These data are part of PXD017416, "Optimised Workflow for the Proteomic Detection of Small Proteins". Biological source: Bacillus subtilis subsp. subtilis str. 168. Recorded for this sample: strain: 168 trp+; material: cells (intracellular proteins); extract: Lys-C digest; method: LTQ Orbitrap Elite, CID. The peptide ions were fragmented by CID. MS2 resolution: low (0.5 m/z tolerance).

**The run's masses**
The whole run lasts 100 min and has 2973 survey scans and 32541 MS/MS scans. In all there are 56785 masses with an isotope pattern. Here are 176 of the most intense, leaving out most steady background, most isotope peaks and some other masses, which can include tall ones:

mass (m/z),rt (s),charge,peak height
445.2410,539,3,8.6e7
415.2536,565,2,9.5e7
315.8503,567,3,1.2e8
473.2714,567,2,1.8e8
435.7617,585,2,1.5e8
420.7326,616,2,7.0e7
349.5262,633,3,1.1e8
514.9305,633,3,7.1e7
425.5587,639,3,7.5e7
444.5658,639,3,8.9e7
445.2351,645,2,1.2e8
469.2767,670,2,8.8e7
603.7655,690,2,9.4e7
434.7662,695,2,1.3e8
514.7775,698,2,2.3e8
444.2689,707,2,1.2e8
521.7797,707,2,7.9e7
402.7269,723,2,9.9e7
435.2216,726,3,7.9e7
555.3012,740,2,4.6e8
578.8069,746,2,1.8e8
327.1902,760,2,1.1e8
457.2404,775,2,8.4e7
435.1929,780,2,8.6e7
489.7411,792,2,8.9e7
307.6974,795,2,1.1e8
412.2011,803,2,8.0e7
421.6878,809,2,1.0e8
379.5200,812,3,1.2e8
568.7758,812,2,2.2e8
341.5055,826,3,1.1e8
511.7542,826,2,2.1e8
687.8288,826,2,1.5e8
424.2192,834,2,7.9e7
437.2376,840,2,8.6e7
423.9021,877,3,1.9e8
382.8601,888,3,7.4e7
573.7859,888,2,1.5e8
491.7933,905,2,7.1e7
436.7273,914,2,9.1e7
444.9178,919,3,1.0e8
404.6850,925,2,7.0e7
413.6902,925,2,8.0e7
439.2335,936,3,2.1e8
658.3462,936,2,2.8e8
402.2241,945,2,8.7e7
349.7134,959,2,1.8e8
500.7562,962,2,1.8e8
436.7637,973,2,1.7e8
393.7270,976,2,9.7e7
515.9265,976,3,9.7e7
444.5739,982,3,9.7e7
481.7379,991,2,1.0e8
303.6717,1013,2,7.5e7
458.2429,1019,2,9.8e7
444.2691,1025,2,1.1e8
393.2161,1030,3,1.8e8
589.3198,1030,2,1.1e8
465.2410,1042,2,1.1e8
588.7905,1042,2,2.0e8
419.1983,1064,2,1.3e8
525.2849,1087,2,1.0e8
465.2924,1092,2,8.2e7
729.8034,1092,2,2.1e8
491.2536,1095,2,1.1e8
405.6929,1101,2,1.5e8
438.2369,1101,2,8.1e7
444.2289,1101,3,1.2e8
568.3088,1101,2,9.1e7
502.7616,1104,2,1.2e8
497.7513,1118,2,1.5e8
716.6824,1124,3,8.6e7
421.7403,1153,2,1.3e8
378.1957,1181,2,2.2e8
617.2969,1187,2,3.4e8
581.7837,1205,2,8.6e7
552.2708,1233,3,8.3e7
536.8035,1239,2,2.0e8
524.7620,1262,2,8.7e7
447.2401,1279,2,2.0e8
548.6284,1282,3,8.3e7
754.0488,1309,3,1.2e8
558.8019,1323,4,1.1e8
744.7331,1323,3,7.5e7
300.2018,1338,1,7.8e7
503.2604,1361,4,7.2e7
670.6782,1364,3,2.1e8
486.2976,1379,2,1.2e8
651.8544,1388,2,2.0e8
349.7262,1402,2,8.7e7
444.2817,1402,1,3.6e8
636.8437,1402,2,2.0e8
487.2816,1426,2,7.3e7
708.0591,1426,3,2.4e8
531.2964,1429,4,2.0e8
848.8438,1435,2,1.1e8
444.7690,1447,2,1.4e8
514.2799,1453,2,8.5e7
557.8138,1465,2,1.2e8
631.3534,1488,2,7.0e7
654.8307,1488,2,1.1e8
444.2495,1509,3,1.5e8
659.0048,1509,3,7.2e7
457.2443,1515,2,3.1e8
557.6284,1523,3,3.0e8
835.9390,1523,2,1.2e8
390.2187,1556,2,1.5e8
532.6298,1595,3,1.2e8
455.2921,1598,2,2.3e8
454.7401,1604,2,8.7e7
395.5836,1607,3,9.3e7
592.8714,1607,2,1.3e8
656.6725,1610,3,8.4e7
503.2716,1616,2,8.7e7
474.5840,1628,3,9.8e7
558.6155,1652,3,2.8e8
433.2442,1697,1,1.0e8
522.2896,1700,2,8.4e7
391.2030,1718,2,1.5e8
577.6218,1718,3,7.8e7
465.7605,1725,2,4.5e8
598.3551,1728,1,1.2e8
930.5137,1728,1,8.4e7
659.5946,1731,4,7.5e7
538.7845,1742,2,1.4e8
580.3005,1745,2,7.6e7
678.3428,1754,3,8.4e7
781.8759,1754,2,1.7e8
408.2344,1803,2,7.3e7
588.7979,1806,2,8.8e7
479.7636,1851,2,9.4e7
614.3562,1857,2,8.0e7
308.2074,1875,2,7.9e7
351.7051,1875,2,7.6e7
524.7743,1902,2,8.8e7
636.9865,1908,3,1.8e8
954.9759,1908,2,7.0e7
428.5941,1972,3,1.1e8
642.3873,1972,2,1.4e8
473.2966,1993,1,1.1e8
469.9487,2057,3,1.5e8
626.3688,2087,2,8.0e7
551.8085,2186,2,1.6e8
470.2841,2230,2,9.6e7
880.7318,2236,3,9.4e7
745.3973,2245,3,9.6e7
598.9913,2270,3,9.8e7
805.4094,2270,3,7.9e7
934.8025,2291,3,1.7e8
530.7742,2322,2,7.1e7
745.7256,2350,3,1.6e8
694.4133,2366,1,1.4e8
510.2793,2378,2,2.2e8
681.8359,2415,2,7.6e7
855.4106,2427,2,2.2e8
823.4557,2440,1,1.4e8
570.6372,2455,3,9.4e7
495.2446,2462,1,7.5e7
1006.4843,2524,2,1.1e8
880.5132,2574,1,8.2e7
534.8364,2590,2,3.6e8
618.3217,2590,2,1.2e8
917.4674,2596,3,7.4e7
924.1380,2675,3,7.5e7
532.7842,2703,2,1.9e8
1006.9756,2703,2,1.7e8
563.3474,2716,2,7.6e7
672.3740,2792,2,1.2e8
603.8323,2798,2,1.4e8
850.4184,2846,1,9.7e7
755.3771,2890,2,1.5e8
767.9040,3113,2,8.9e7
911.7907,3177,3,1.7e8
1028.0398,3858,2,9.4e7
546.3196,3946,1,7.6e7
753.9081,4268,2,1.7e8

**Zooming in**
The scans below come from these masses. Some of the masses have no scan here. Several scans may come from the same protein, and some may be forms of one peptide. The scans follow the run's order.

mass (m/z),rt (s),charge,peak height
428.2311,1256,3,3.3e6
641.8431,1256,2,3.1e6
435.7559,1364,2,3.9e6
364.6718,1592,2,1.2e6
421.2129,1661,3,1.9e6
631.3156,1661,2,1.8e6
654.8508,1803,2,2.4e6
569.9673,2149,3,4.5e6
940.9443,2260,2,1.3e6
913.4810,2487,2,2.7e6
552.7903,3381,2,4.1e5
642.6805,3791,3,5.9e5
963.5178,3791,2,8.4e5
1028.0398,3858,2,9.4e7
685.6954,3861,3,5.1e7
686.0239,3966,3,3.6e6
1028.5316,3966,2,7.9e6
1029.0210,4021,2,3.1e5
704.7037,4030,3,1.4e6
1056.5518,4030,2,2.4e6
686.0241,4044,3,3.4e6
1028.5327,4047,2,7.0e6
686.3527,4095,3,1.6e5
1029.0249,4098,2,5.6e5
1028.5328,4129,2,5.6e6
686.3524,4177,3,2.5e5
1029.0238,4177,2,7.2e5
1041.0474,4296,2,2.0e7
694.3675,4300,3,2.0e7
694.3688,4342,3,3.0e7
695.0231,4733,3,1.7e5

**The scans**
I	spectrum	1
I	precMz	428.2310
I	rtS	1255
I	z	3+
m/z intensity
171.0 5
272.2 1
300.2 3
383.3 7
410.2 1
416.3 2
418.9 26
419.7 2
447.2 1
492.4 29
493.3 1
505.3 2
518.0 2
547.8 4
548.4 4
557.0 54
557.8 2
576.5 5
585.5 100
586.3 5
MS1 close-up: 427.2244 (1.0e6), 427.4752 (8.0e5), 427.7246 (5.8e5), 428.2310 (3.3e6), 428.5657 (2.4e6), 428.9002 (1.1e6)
Annotation:
383.3,y6^2+
418.9,y7^2+
492.4,y8^2+
557.0,y9^2+
585.5,y10^2+
171.0,b2
300.2,b3
547.8,y9-H2O^2+
First choice: LGEFAPTRTYK, 99%
From: Small ribosomal subunit protein uS19 (rpsS, P21476)

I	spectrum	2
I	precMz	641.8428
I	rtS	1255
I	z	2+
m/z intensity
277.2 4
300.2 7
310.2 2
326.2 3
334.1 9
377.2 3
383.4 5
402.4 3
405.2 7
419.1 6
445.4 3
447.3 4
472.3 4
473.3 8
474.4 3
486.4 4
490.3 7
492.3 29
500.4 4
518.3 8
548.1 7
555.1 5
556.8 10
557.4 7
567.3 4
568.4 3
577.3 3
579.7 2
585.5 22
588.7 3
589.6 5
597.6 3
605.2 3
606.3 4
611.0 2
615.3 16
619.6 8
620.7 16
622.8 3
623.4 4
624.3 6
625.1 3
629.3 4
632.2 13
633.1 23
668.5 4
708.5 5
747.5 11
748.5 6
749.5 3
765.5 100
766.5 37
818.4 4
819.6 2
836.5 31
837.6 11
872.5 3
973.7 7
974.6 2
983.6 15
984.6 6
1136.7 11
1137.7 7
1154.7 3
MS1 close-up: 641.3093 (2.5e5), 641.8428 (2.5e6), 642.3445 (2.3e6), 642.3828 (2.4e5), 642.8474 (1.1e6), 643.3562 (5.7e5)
The same neutral mass as scan 1, at another charge and at about the same time. Recurring here: scan 1's b3, y8^2+, y9^2+ and y10^2+.
Annotation:
310.2,y2
567.3,y4
668.5,y5
765.5,y6
836.5,y7
983.6,y8
492.3,y8^2+
556.8,y9^2+
585.5,y10^2+
300.2,b3
447.3,b4
518.3,b5
615.3,b6
872.5,b8
973.7,b9
1136.7,b10
747.5,y6-H2O
500.4,b5-H2O
490.3,a5
633.1,parent-H2O^2+
766.5,y6 isotope
837.6,y7 isotope
974.6,b9 isotope
984.6,y8 isotope
1137.7,b10 isotope
First choice: LGEFAPTRTYK, 99%
From: Small ribosomal subunit protein uS19 (rpsS, P21476)

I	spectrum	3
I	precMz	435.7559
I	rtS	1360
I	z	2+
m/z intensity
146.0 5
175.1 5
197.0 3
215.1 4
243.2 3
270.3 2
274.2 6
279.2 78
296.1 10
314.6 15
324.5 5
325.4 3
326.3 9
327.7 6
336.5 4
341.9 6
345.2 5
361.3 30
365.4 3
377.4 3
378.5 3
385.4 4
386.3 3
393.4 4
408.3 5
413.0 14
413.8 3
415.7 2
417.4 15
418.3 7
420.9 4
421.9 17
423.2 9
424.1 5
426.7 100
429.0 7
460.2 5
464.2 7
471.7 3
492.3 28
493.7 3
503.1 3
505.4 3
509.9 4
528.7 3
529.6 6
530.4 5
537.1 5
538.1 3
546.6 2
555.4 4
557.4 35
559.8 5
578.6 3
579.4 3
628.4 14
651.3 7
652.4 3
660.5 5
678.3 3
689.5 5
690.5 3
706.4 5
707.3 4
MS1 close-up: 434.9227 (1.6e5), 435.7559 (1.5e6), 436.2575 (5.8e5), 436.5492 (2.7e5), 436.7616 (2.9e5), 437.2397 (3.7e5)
Annotation:
175.1,y1
274.2,y2
361.3,y3
557.4,y5
279.2,y5^2+
628.4,y6
314.6,y6^2+
243.2,b2
296.1,b3-H2O
393.4,b4-H2O
492.3,b5-H2O
579.4,b6-H2O
215.1,a2
426.7,parent-H2O^2+
First choice: EIAPVSVR, 90%
From: Cystathionine beta-lyase MetC (metC, O31632)

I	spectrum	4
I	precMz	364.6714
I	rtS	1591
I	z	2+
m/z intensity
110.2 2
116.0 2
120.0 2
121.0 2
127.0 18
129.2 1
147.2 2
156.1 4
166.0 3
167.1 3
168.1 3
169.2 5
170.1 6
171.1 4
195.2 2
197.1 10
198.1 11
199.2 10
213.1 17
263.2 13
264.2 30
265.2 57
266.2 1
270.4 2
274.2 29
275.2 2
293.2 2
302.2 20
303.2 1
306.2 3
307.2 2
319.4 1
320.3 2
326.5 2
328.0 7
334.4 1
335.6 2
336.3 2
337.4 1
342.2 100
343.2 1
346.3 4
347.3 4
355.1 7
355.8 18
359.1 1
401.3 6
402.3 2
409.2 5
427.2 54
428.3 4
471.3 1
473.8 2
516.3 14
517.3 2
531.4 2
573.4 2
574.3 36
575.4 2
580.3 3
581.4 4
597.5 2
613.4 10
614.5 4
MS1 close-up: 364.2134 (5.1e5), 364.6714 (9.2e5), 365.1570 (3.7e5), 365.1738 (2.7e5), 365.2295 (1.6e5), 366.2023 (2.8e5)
Annotation:
156.1,y1
213.1,y2
427.2,y4
574.3,y5
302.2,b3
401.3,b4
516.3,b5
573.4,b6
195.2,y2-H2O
409.2,y4-H2O
127.0,a2
274.2,a3
355.8,parent-H2O^2+
402.3,b4 isotope
428.3,y4 isotope
517.3,b5 isotope
575.4,y5 isotope
First choice: GPFVDGH, 99%
From: Small ribosomal subunit protein uS19 (rpsS, P21476)

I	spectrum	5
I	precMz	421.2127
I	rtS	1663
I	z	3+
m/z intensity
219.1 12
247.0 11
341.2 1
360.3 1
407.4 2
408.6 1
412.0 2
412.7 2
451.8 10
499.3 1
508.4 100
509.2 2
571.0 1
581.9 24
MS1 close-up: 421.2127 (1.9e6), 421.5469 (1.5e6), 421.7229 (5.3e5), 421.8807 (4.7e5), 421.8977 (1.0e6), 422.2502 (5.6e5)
Annotation:
451.8,y8^2+
508.4,y9^2+
581.9,y10^2+
247.0,b2
412.0,b7^2+
219.1,a2
First choice: VFISEDMVGHK, 99%
From: Small ribosomal subunit protein uS19 (rpsS, P21476)

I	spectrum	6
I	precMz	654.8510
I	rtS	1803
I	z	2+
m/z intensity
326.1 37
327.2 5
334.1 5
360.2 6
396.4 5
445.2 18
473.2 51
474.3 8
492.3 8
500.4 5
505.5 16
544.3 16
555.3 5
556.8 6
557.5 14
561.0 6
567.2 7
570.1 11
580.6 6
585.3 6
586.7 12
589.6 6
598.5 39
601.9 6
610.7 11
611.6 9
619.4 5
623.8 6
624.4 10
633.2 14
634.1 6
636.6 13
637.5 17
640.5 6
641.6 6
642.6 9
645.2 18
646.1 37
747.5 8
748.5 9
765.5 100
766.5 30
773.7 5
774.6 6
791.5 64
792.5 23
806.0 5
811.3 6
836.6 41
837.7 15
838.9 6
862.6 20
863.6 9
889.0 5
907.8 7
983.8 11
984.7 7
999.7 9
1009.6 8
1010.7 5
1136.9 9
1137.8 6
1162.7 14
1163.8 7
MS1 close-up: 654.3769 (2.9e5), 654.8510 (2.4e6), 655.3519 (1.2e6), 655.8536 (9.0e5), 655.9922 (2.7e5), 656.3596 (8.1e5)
Against scan 2, this peptide measures about 26.02 Da heavier. Recurring here: that scan's y6, y7 and y10^2+. Moved by the same mass: that scan's b3 to 326.1, b4 to 473.2, b5 to 544.3, b9 to 999.7, b10 to 1162.7.
Annotation:
765.5,y6
836.6,y7
585.3,y10^2+
326.1,b3
473.2,b4
544.3,b5
999.7,b9
1162.7,b10
747.5,y6-H2O
748.5,y6-NH3
646.1,parent-H2O^2+
474.3,b4 isotope
766.5,y6 isotope
837.7,y7 isotope
1163.8,b10 isotope
First choice: (+26.02)-LGEFAPTRTYK, 85% / something unlisted, 15%
From: Small ribosomal subunit protein uS19 (rpsS, P21476)

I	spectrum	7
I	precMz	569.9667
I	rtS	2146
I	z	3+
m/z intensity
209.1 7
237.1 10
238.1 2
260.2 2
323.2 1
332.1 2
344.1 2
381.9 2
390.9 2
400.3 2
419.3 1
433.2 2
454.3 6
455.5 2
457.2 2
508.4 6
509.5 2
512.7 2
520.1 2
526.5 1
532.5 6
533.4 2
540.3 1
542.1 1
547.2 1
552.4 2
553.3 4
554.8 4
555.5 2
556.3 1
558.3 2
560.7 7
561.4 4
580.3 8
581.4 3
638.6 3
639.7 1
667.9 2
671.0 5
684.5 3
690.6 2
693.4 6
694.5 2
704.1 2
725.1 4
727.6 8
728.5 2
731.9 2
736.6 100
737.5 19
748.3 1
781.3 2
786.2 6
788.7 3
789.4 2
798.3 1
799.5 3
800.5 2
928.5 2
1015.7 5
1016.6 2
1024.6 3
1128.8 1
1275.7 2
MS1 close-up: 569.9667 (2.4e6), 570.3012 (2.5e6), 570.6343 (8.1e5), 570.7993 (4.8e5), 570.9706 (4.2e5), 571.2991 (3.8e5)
Annotation:
260.2,y2
454.3,y4
553.3,y5
684.5,y6
799.5,y7
928.5,y8
1015.7,y9
508.4,y9^2+
638.6,y11^2+
736.6,y13^2+
786.2,y14^2+
237.1,b2
433.2,b4
580.3,b5
693.4,b6
390.9,b7^2+
1024.6,b9
725.1,b13^2+
727.6,y13-H2O^2+
209.1,a2
455.5,y4 isotope
581.4,b5 isotope
694.5,b6 isotope
800.5,y7 isotope
1016.6,y9 isotope
First choice: HVPVFISEDMVGHKL, 99%
From: Small ribosomal subunit protein uS19 (rpsS, P21476)

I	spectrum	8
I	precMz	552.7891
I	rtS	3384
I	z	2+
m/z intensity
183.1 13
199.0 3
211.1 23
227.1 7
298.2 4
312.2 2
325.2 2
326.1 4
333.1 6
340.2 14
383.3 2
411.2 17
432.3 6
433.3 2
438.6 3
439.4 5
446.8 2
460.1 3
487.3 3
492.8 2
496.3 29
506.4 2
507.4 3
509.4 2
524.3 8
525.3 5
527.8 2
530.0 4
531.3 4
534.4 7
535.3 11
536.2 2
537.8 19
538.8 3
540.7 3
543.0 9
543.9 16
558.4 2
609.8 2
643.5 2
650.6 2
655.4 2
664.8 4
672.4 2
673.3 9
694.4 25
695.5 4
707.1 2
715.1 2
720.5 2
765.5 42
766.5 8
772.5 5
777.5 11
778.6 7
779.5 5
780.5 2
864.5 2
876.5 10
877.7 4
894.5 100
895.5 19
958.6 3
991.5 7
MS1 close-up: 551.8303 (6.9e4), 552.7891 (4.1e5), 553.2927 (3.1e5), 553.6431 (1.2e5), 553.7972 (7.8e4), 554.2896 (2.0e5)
Annotation: none
First choice: no confident match

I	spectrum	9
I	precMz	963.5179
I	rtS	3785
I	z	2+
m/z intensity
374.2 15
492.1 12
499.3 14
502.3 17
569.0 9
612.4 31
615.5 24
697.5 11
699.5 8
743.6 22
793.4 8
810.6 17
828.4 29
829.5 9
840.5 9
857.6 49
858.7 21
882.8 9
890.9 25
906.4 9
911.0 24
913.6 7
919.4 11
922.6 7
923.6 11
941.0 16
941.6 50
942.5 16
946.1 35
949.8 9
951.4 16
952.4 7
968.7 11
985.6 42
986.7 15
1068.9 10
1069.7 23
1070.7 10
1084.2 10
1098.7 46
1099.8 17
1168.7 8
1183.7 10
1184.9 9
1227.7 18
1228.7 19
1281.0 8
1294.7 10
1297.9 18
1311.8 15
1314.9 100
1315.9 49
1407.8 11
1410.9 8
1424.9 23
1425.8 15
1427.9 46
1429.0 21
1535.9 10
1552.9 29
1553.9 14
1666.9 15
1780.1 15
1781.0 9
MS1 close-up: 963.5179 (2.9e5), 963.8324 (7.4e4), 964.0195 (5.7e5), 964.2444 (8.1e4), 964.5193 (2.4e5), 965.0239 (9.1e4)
Annotation:
374.2,y3
502.3,y4
615.5,y5
743.6,y6
857.6,y7
985.6,y8
1098.7,y9
1227.7,y10
1314.9,y11
1427.9,y12
499.3,b5
612.4,b6
699.5,b7
828.4,b8
941.6,b9
1069.7,b10
1183.7,b11
1311.8,b12
1424.9,b13
1552.9,b14
1666.9,b15
840.5,y7-NH3
968.7,y8-NH3
1410.9,y12-NH3
810.6,b8-H2O
923.6,b9-H2O
1294.7,b12-NH3
1407.8,b13-NH3
1535.9,b14-NH3
913.6,a9
1780.1,b16 or y15-H2O
829.5,b8 isotope
858.7,y7 isotope
942.5,b9 isotope
986.7,y8 isotope
1070.7,b10 isotope
1099.8,y9 isotope
1184.9,b11 isotope
1315.9,y11 isotope
1425.8,b13 isotope
1429.0,y12 isotope
1553.9,b14 isotope
First choice: GAEQIISEIQNQLQNLK, 99%
From: Transition state regulatory protein AbrB (abrB, P08874)

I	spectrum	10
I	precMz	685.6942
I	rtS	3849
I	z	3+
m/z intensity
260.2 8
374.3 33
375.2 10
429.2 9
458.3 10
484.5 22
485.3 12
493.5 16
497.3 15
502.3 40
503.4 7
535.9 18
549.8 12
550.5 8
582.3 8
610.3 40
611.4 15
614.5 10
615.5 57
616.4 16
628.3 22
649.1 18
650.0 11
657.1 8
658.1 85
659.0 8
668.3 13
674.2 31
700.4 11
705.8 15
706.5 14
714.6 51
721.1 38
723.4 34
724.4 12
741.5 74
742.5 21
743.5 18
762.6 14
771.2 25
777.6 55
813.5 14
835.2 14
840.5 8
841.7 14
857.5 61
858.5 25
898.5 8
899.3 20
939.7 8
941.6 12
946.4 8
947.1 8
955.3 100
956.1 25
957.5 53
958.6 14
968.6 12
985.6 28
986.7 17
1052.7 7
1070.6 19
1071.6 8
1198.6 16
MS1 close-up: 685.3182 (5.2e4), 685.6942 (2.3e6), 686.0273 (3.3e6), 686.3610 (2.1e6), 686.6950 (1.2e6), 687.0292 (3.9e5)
Relative to scan 9, the neutral mass is about 129.04 Da heavier. The peaks in common include that scan's y3, y4, y5, y6, y7 and y8. Shifted by that mass: scan 9's b5 to 628.3 (b6 here), b6 to 741.5 (b7 here), b8 to 957.5 (b9 here), b9 to 1070.6 (b10 here), b10 to 1198.6 (b11 here).
Annotation:
260.2,y2
374.3,y3
502.3,y4
615.5,y5
743.5,y6
857.5,y7
985.6,y8
493.5,y8^2+
549.8,y9^2+
614.5,y10^2+
658.1,y11^2+
714.6,y12^2+
771.2,y13^2+
835.2,y14^2+
628.3,b6
741.5,b7
957.5,b9
1070.6,b10
535.9,b10^2+
1198.6,b11
657.1,b12^2+
721.1,b13^2+
777.6,b14^2+
841.7,b15^2+
898.5,b16^2+
955.3,b17^2+
840.5,y7-NH3
968.6,y8-NH3
497.3,b5-H2O
610.3,b6-H2O
723.4,b7-H2O
1052.7,b10-H2O
375.2,y3 isotope
503.4,y4 isotope
616.4,y5 isotope
742.5,b7 isotope
858.5,y7 isotope
958.6,b9 isotope
986.7,y8 isotope
1071.6,b10 isotope
First choice: EGAEQIISEIQNQLQNLK, 99%
From: Transition state regulatory protein AbrB (abrB, P08874)

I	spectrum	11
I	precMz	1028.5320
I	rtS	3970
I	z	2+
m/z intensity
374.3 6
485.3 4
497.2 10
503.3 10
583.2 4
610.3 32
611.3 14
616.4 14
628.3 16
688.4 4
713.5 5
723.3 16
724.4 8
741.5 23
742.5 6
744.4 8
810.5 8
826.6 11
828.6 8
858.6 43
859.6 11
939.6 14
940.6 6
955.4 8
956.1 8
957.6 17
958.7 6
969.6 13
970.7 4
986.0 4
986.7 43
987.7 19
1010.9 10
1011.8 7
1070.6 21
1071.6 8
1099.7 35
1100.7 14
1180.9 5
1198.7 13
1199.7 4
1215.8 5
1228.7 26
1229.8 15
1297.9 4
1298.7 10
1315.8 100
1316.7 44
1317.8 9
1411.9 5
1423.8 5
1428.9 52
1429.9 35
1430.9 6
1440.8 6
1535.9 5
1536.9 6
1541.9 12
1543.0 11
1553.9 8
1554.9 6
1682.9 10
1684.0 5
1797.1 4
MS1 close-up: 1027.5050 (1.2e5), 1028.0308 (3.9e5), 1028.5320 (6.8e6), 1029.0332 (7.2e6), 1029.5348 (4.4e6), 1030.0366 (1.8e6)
Relative to scan 10, this peptide measures about 0.99 Da heavier. Recurring here: scan 10's b6, b7, b9, b10, b11 and y3.
Annotation:
374.3,y3
503.3,y4
616.4,y5
744.4,y6
858.6,y7
986.7,y8
1099.7,y9
1228.7,y10
1315.8,y11
1428.9,y12
1541.9,y13
628.3,b6
741.5,b7
828.6,b8
957.6,b9
1070.6,b10
1198.7,b11
1440.8,b13
1553.9,b14
1682.9,b15
1797.1,b16
485.3,y4-H2O
969.6,y8-NH3
1297.9,y11-H2O
1298.7,y11-NH3
1411.9,y12-NH3
826.6,y14-H2O^2+
497.2,b5-H2O
610.3,b6-H2O
723.3,b7-H2O
810.5,b8-H2O
939.6,b9-H2O
1423.8,b13-NH3
1535.9,b14-H2O
1536.9,b14-NH3
713.5,a7
742.5,b7 isotope
859.6,y7 isotope
958.7,b9 isotope
970.7,y8-NH3 isotope
987.7,y8 isotope
1071.6,b10 isotope
1100.7,y9 isotope
1199.7,b11 isotope
1229.8,y10 isotope
1316.7,y11 isotope
1429.9,y12 isotope
1543.0,y13 isotope
1554.9,b14 isotope
1684.0,b15 isotope
First choice: EGAEQIISEIQNQLQ(+0.98)NLK, 90% / EGAEQIISEIQNQLQN(+0.98)LK, 5%
Same sequence; the site is what is uncertain.
From: Transition state regulatory protein AbrB (abrB, P08874)

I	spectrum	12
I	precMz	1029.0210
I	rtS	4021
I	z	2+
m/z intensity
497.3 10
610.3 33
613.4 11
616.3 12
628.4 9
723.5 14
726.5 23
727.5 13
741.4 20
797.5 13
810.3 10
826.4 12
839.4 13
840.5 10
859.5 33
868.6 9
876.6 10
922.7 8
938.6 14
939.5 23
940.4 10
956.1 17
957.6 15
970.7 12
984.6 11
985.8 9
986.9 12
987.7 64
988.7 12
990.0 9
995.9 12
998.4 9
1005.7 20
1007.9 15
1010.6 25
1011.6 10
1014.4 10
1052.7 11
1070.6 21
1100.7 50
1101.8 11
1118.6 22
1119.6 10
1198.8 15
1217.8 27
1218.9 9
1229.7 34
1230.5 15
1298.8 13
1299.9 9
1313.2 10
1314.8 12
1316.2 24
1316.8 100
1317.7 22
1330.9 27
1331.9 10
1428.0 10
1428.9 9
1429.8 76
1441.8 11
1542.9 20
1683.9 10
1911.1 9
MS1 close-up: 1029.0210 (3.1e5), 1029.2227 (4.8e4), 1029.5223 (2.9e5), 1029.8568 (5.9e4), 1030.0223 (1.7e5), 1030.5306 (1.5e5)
Against scan 11, this peptide measures about 0.98 Da heavier. Recurring here: scan 11's b6, b7, b9, b10, b11 and y5.
Annotation:
616.3,y5
859.5,y7
987.7,y8
1100.7,y9
1229.7,y10
1316.8,y11
1429.8,y12
1542.9,y13
628.4,b6
741.4,b7
957.6,b9
1070.6,b10
1198.8,b11
1441.8,b13
1683.9,b15
726.5,y6-H2O
497.3,b5-H2O
610.3,b6-H2O
939.5,b9-H2O
1911.1,b17 or y17-NH3
940.4,b9-H2O isotope
988.7,y8 isotope
1101.8,y9 isotope
1317.7,y11 isotope
First choice: EGAEQIISEIQN(+0.98)QLQ(+0.98)NLK, 60% / EGAEQIISEIQNQ(+0.98)LQ(+0.98)NLK, 20% / EGAEQIISEIQN(+0.98)QLQN(+0.98)LK, 10%
Same sequence; the site is what is uncertain.
From: Transition state regulatory protein AbrB (abrB, P08874)

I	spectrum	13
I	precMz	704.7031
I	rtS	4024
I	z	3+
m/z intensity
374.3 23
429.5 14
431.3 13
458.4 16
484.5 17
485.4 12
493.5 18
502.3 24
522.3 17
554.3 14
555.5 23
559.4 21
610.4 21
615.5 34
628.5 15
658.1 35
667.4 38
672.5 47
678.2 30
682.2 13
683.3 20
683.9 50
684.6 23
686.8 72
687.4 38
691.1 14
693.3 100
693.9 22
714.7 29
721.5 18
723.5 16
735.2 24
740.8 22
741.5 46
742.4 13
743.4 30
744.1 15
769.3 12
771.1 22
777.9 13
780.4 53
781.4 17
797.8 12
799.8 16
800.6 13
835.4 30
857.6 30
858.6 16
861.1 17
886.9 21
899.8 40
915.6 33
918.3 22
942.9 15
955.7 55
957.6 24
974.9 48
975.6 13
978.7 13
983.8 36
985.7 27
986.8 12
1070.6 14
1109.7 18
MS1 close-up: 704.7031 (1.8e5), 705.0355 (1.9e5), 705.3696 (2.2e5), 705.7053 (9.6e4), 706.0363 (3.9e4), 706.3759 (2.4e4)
Annotation:
374.3,y3
502.3,y4
615.5,y5
743.4,y6
857.6,y7
429.5,y7^2+
985.7,y8
493.5,y8^2+
658.1,y11^2+
714.7,y12^2+
771.1,y13^2+
835.4,y14^2+
899.8,y15^2+
628.5,b11^2+
983.8,b17^2+
554.3,b5-H2O
667.4,b6-H2O
861.1,b15-H2O^2+
858.6,y7 isotope
986.8,y8 isotope
First choice: E(+57.02)GAEQIISEIQNQLQNLK, 25% / EGAE(+57.02)QIISEIQNQLQNLK, 20% / (+57.02)-EGAEQIISEIQNQLQNLK, 20% / something unlisted, 35%
Same sequence; the site is what is uncertain.
From: Transition state regulatory protein AbrB (abrB, P08874), if the peptide is right

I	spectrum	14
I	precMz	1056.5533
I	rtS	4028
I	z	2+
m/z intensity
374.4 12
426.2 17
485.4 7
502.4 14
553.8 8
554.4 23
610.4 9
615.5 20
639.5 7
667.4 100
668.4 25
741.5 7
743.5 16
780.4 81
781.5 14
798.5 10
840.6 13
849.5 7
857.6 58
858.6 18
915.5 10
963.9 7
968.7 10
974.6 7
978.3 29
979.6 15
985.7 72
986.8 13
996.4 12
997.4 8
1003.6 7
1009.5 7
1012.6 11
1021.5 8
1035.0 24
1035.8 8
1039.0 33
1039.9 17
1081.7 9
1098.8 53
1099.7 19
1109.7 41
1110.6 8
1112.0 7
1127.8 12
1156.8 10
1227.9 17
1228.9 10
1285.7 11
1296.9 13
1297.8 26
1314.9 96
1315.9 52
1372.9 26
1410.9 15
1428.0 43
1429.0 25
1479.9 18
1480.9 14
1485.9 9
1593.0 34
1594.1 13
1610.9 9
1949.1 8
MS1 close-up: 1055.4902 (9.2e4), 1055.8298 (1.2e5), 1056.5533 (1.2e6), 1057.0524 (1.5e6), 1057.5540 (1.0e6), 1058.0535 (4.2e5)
Annotation:
374.4,y3
502.4,y4
615.5,y5
743.5,y6
857.6,y7
985.7,y8
1098.8,y9
1227.9,y10
1314.9,y11
1428.0,y12
963.9,y16^2+
798.5,b7
1127.8,b10
1610.9,b14
485.4,y4-NH3
840.6,y7-NH3
968.7,y8-NH3
1081.7,y9-NH3
1296.9,y11-H2O
1297.8,y11-NH3
1410.9,y12-NH3
426.2,b4-H2O
554.4,b5-H2O
667.4,b6-H2O
1109.7,b10-H2O
1479.9,b13-H2O
1593.0,b14-H2O
1949.1,b17-NH3
858.6,y7 isotope
986.8,y8 isotope
1099.7,y9 isotope
1110.6,b10-H2O isotope
1228.9,y10 isotope
1315.9,y11 isotope
1429.0,y12 isotope
1594.1,b14-H2O isotope
First choice: EGAE(+57.02)QIISEIQNQLQNLK, 35% / E(+57.02)GAEQIISEIQNQLQNLK, 30% / something unlisted, 35%
Same sequence; the site is what is uncertain.
From: Transition state regulatory protein AbrB (abrB, P08874), if the peptide is right

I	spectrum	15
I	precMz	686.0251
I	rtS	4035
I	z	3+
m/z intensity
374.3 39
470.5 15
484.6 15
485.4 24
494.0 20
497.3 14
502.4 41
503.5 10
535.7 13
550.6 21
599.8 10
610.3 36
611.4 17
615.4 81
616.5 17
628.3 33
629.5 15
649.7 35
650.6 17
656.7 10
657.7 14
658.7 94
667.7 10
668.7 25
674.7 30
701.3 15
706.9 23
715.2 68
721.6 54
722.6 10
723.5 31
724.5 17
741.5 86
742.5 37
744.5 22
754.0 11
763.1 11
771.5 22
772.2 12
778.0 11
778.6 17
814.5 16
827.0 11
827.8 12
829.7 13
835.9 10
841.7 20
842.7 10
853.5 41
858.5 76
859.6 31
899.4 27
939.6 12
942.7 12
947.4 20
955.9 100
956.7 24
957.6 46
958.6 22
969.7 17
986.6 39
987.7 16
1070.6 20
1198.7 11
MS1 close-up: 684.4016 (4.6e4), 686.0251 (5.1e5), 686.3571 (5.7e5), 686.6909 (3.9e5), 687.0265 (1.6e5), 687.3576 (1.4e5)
Same neutral mass as scan 11, in a different charge state. A modification may sit on another residue here, which would move the fragments between the two sites. Recurring here: that scan's b7, b9, b10, b11, y3, y6, y7 and y8.
Annotation:
374.3,y3
502.4,y4
615.4,y5
744.5,y6
858.5,y7
986.6,y8
494.0,y8^2+
550.6,y9^2+
658.7,y11^2+
715.2,y12^2+
771.5,y13^2+
628.3,b6
741.5,b7
957.6,b9
1070.6,b10
1198.7,b11
599.8,b11^2+
721.6,b13^2+
778.0,b14^2+
955.9,b17^2+
485.4,y4-NH3
497.3,b5-H2O
610.3,b6-H2O
723.5,b7-H2O
470.5,b9-H2O^2+
503.5,y4 isotope
611.4,b6-H2O isotope
616.5,y5 isotope
742.5,b7 isotope
859.6,y7 isotope
958.6,b9 isotope
987.7,y8 isotope
First choice: EGAEQIISEIQNQ(+0.98)LQNLK, 90% / EGAEQIISEIQN(+0.98)QLQNLK, 10%
Same sequence; the site is what is uncertain.
From: Transition state regulatory protein AbrB (abrB, P08874)

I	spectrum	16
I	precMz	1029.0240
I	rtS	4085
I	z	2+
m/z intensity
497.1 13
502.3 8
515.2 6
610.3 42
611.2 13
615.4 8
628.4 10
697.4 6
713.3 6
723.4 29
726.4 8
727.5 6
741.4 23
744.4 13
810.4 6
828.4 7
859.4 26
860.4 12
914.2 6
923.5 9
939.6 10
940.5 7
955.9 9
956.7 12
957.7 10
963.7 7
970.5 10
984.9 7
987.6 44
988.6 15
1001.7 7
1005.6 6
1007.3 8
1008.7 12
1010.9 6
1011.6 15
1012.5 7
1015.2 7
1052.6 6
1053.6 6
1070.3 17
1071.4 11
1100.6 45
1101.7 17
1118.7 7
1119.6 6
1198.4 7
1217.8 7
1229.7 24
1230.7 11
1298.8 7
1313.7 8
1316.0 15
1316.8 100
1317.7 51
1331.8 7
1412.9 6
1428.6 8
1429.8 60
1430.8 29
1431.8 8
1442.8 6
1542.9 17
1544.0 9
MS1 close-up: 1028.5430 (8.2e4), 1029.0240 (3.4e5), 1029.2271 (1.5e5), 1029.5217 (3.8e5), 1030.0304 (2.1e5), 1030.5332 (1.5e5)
Relative to scan 15, this peptide measures about 0.98 Da heavier. Shared peaks include that scan's b6, b7, y4 and y6.
Annotation:
502.3,y4
744.4,y6
859.4,y7
987.6,y8
1100.6,y9
1229.7,y10
1316.8,y11
1429.8,y12
1542.9,y13
515.2,b5
628.4,b6
741.4,b7
828.4,b8
1313.7,b12
1442.8,b13
726.4,y6-H2O
970.5,y8-NH3
1298.8,y11-H2O
497.1,b5-H2O
610.3,b6-H2O
723.4,b7-H2O
810.4,b8-H2O
939.6,b9-H2O
1052.6,b10-H2O
1053.6,b10-NH3
713.3,a7
615.4,y5 or y10^2+
860.4,y7 isotope
988.6,y8 isotope
1101.7,y9 isotope
1230.7,y10 isotope
1317.7,y11 isotope
1430.8,y12 isotope
1544.0,y13 isotope
First choice: EGAEQIISEIQN(+0.98)Q(+0.98)LQNLK, 95%
From: Transition state regulatory protein AbrB (abrB, P08874)

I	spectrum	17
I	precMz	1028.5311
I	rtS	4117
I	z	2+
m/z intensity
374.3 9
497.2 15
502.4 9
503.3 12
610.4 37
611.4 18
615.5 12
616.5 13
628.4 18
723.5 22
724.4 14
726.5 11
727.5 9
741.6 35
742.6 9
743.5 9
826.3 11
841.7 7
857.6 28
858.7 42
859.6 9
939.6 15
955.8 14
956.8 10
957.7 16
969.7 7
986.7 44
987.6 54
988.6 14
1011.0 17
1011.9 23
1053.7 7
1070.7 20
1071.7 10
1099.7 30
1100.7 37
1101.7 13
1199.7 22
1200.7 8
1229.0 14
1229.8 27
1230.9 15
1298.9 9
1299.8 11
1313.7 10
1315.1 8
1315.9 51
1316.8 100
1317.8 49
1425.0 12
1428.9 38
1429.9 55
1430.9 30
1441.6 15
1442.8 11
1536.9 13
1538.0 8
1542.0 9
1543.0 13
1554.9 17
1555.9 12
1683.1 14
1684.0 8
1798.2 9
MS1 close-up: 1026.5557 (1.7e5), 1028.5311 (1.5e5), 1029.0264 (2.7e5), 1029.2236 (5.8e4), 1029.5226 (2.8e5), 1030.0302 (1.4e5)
Same precursor as scan 11, but 2 min later. A modification may sit on another residue here, which would move the fragments between the two sites. Recurring here: scan 11's b7, b10, y3, y8, y9, y11, y12 and y13.
Annotation:
374.3,y3
502.4,y4
615.5,y5
743.5,y6
857.6,y7
986.7,y8
1099.7,y9
1315.9,y11
1428.9,y12
1542.0,y13
628.4,b6
741.6,b7
1070.7,b10
1199.7,b11
1313.7,b12
1554.9,b14
726.5,y6-NH3
969.7,y8-NH3
1298.9,y11-NH3
497.2,b5-H2O
610.4,b6-H2O
723.5,b7-H2O
939.6,b9-H2O
1053.7,b10-NH3
1536.9,b14-H2O
742.6,b7 isotope
1071.7,b10 isotope
1200.7,b11 isotope
1555.9,b14 isotope
First choice: EGAEQIISEIQ(+0.98)NQLQNLK, 80% / EGAEQIISEIQN(+0.98)QLQNLK, 15%
Same sequence; the site is what is uncertain.
From: Transition state regulatory protein AbrB (abrB, P08874)

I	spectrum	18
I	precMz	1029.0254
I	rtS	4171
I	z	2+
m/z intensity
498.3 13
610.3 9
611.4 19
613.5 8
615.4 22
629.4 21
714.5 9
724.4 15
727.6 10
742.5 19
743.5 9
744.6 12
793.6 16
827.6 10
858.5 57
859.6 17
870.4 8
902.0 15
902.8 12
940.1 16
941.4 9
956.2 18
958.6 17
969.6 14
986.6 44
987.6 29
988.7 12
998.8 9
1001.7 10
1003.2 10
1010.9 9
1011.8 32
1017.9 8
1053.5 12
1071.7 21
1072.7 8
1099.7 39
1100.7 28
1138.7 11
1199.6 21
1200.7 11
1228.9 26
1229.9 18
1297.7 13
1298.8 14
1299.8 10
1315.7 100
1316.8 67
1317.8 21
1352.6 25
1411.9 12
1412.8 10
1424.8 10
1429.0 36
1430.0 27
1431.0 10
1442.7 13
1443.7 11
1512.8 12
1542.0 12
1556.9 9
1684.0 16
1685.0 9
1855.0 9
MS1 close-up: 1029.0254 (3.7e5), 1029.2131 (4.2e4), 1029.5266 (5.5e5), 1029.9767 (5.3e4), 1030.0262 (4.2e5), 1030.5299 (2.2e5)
Relative to scan 15, this peptide measures about 0.98 Da heavier. The peaks in common include scan 15's y5, y6, y7 and y8.
Annotation:
615.4,y5
744.6,y6
858.5,y7
986.6,y8
1099.7,y9
1228.9,y10
1315.7,y11
1429.0,y12
1542.0,y13
629.4,b6
742.5,b7
958.6,b9
1071.7,b10
1199.6,b11
1442.7,b13
1684.0,b15
969.6,y8-NH3
1297.7,y11-H2O
1298.8,y11-NH3
1411.9,y12-NH3
498.3,b5-H2O
611.4,b6-H2O
724.4,b7-H2O
941.4,b9-NH3
1424.8,b13-H2O
714.5,a7
743.5,b7 isotope
859.6,y7 isotope
987.6,y8 isotope
1072.7,b10 isotope
1100.7,y9 isotope
1200.7,b11 isotope
1229.9,y10 isotope
1299.8,y11-NH3 isotope
1316.8,y11 isotope
1412.8,y12-NH3 isotope
1430.0,y12 isotope
1443.7,b13 isotope
1685.0,b15 isotope
First choice: EGAEQ(+0.98)IISEIQNQ(+0.98)LQNLK, 65% / EGAEQ(+0.98)IISEIQN(+0.98)QLQNLK, 25%
Same sequence; the site is what is uncertain.
From: Transition state regulatory protein AbrB (abrB, P08874)

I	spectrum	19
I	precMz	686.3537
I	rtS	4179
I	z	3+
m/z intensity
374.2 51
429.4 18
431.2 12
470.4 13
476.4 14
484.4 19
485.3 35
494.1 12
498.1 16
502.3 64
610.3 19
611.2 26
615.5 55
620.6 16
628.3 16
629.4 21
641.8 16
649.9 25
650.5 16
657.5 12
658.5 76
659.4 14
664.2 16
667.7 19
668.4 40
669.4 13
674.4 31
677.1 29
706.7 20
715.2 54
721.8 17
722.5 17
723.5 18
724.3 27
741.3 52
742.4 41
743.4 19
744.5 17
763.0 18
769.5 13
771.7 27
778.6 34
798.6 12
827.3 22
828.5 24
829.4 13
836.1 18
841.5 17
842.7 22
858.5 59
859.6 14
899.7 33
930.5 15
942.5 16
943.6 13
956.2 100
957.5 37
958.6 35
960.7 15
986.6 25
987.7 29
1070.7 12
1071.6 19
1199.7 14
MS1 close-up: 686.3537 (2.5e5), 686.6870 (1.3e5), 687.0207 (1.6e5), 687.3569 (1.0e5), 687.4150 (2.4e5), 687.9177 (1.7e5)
Annotation:
374.2,y3
502.3,y4
615.5,y5
858.5,y7
987.7,y8
715.2,y12^2+
836.1,y14^2+
628.3,b6
741.3,b7
828.5,b8
957.5,b9
1070.7,b10
1199.7,b11
657.5,b12^2+
721.8,b13^2+
778.6,b14^2+
842.7,b15^2+
899.7,b16^2+
956.2,b17^2+
484.4,y4-H2O
841.5,y7-NH3
610.3,b6-H2O
829.4,b8 isotope
859.6,y7 isotope
First choice: EGAEQIISEIQ(+0.98)NQ(+0.98)LQNLK, 50% / EGAEQIISEIQ(+0.98)N(+0.98)QLQNLK, 35% / EGAEQ(+0.98)IISEIQNQ(+0.98)LQNLK, 5%
Same sequence; the site is what is uncertain.
From: Transition state regulatory protein AbrB (abrB, P08874)

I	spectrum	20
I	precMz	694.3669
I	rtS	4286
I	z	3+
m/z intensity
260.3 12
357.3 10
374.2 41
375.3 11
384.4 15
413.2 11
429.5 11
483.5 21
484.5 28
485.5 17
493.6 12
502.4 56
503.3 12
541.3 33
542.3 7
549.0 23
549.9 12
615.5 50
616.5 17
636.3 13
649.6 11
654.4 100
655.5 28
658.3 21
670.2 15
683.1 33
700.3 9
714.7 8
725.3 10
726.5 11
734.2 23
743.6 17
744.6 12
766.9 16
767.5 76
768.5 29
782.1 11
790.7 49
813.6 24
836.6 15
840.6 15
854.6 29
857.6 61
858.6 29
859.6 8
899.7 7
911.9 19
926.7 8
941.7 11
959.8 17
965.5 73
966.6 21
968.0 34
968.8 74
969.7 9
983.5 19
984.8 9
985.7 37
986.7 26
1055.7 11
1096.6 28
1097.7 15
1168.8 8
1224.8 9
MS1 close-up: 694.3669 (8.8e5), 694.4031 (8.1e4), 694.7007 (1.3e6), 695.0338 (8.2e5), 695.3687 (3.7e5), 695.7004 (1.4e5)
Relative to scan 10, the neutral mass is about 26.02 Da heavier. Recurring here: scan 10's y4, y5, y6, y7, y8, y8^2+, y11^2+ and y12^2+. Moved by the same mass, divided by the ion's charge: that scan's b6 to 654.4, b7 to 767.5, b9 to 983.5, b10 to 1096.6, b10^2+ to 549.0.
Annotation:
260.3,y2
374.2,y3
502.4,y4
615.5,y5
743.6,y6
857.6,y7
429.5,y7^2+
985.7,y8
493.6,y8^2+
658.3,y11^2+
714.7,y12^2+
899.7,y15^2+
413.2,b4
541.3,b5
654.4,b6
767.5,b7
983.5,b9
1096.6,b10
549.0,b10^2+
1224.8,b11
670.2,b12^2+
734.2,b13^2+
790.7,b14^2+
968.0,b17^2+
840.6,y7-NH3
636.3,b6-H2O
836.6,b8-H2O
965.5,b9-H2O
483.5,b9-H2O^2+
854.6,b15^2+ or b8
375.3,y3 isotope
503.3,y4 isotope
542.3,b5 isotope
616.5,y5 isotope
655.5,b6 isotope
768.5,b7 isotope
858.6,y7 isotope
966.6,b9-H2O isotope
986.7,y8 isotope
1097.7,b10 isotope
First choice: (+26.02)-EGAEQIISEIQNQLQNLK, 85% / something unlisted, 15%
From: Transition state regulatory protein AbrB (abrB, P08874)

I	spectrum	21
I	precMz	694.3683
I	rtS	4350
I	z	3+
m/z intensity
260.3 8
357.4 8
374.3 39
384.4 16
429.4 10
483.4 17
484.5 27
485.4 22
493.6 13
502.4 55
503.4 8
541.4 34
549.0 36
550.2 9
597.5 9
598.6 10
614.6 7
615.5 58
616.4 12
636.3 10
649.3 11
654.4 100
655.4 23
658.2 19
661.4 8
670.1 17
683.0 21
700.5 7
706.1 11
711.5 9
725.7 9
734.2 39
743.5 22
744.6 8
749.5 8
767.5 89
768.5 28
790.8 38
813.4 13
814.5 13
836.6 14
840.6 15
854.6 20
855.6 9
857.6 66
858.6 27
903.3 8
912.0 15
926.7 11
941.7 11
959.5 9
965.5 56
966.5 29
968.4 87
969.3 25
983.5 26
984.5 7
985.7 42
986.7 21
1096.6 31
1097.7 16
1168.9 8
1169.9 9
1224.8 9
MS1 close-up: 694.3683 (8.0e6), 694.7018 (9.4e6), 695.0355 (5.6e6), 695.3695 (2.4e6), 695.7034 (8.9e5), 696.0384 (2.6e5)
Same precursor as scan 20. The peaks in common include that scan's y4, y5, y6, y7, y7^2+, y8, y8^2+ and y11^2+.
Annotation:
260.3,y2
374.3,y3
502.4,y4
615.5,y5
743.5,y6
857.6,y7
429.4,y7^2+
985.7,y8
493.6,y8^2+
614.6,y10^2+
658.2,y11^2+
541.4,b5
654.4,b6
767.5,b7
983.5,b9
1096.6,b10
549.0,b10^2+
1224.8,b11
670.1,b12^2+
734.2,b13^2+
790.8,b14^2+
968.4,b17^2+
597.5,y5-H2O
636.3,b6-H2O
749.5,b7-H2O
965.5,b9-H2O
483.4,b9-H2O^2+
854.6,b8 or b15^2+
503.4,y4 isotope
616.4,y5 isotope
655.4,b6 isotope
744.6,y6 isotope
768.5,b7 isotope
858.6,y7 isotope
966.5,b9-H2O isotope
984.5,b9 isotope
986.7,y8 isotope
1097.7,b10 isotope
First choice: (+26.02)-EGAEQIISEIQNQLQNLK, 80% / something unlisted, 20%
From: Transition state regulatory protein AbrB (abrB, P08874), if the peptide is right

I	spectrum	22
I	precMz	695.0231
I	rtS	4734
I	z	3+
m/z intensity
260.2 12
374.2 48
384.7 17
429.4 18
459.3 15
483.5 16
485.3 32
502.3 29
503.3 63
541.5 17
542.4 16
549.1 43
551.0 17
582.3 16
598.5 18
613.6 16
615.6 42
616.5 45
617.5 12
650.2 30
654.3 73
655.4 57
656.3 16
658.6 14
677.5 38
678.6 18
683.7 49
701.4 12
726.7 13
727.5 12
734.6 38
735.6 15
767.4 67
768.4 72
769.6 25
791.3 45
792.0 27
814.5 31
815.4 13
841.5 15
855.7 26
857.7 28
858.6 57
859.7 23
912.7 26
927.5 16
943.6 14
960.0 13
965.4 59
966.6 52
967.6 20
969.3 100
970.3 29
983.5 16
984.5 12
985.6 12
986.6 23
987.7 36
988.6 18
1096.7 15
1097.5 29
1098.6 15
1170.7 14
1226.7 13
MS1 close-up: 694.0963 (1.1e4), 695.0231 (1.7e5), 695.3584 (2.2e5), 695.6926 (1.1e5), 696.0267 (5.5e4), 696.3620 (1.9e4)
Annotation:
260.2,y2
374.2,y3
502.3,y4
615.6,y5
857.7,y7
1226.7,b11
791.3,b14^2+
855.7,b15^2+
912.7,b16^2+
969.3,b17^2+
598.5,y5-NH3
960.0,b17-H2O^2+
First choice: (+27.99)-EGAEQIISEIQNQLQNLK, 30% / something unlisted, 70%
From: Transition state regulatory protein AbrB (abrB, P08874), if the peptide is right

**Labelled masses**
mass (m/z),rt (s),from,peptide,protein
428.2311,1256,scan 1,LGEFAPTRTYK,rpsS
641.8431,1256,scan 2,LGEFAPTRTYK,rpsS
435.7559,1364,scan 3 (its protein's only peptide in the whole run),EIAPVSVR,metC (rests on one peptide)
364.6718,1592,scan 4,GPFVDGH,rpsS
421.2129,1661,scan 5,VFISEDMVGHK,rpsS
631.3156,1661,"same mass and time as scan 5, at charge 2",VFISEDMVGHK,rpsS
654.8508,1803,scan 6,(+26.02)-LGEFAPTRTYK,rpsS
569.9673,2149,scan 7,HVPVFISEDMVGHKL,rpsS
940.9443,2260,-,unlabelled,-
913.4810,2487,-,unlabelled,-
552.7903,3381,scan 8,unlabelled,-
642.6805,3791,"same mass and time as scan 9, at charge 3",GAEQIISEIQNQLQNLK,abrB
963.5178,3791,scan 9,GAEQIISEIQNQLQNLK,abrB
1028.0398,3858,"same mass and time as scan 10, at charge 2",EGAEQIISEIQNQLQNLK,abrB
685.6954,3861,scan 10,EGAEQIISEIQNQLQNLK,abrB
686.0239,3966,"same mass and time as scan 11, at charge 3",EGAEQIISEIQNQLQ(+0.98)NLK (site uncertain),abrB
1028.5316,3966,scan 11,EGAEQIISEIQNQLQ(+0.98)NLK (site uncertain),abrB
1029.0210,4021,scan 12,EGAEQIISEIQN(+0.98)QLQ(+0.98)NLK (site uncertain),abrB
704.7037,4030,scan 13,E(+57.02)GAEQIISEIQNQLQNLK (only a guess),"abrB, if the peptide is right"
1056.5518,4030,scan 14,EGAE(+57.02)QIISEIQNQLQNLK (only a guess),"abrB, if the peptide is right"
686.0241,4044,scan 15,EGAEQIISEIQNQ(+0.98)LQNLK (site uncertain),abrB
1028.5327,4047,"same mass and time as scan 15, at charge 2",EGAEQIISEIQNQ(+0.98)LQNLK (site uncertain),abrB
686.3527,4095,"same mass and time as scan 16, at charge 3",EGAEQIISEIQN(+0.98)Q(+0.98)LQNLK,abrB
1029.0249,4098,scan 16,EGAEQIISEIQN(+0.98)Q(+0.98)LQNLK,abrB
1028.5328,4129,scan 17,EGAEQIISEIQ(+0.98)NQLQNLK (site uncertain),abrB
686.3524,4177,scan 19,EGAEQIISEIQ(+0.98)NQ(+0.98)LQNLK (site uncertain),abrB
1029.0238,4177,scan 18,EGAEQ(+0.98)IISEIQNQ(+0.98)LQNLK (site uncertain),abrB
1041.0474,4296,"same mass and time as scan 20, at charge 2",(+26.02)-EGAEQIISEIQNQLQNLK,abrB
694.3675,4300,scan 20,(+26.02)-EGAEQIISEIQNQLQNLK,abrB
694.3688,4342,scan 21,(+26.02)-EGAEQIISEIQNQLQNLK (uncertain),"abrB, if the peptide is right"
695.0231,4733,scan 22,(+27.99)-EGAEQIISEIQNQLQNLK (only a guess),"abrB, if the peptide is right"

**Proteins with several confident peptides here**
- Scans 1, 2, 4, 5, 6 and 7: 4 peptides of Small ribosomal subunit protein uS19 (rpsS, P21476). These scans cover residues 8-14 and 57-81 of its 92 residues.
- Scans 9, 10, 11, 12, 15, 16, 17, 18, 19 and 20: 2 peptides of Transition state regulatory protein AbrB (abrB, P08874). These scans cover residues 79-96 of its 96 residues. Scans 13, 14, 21 and 22 may belong here too.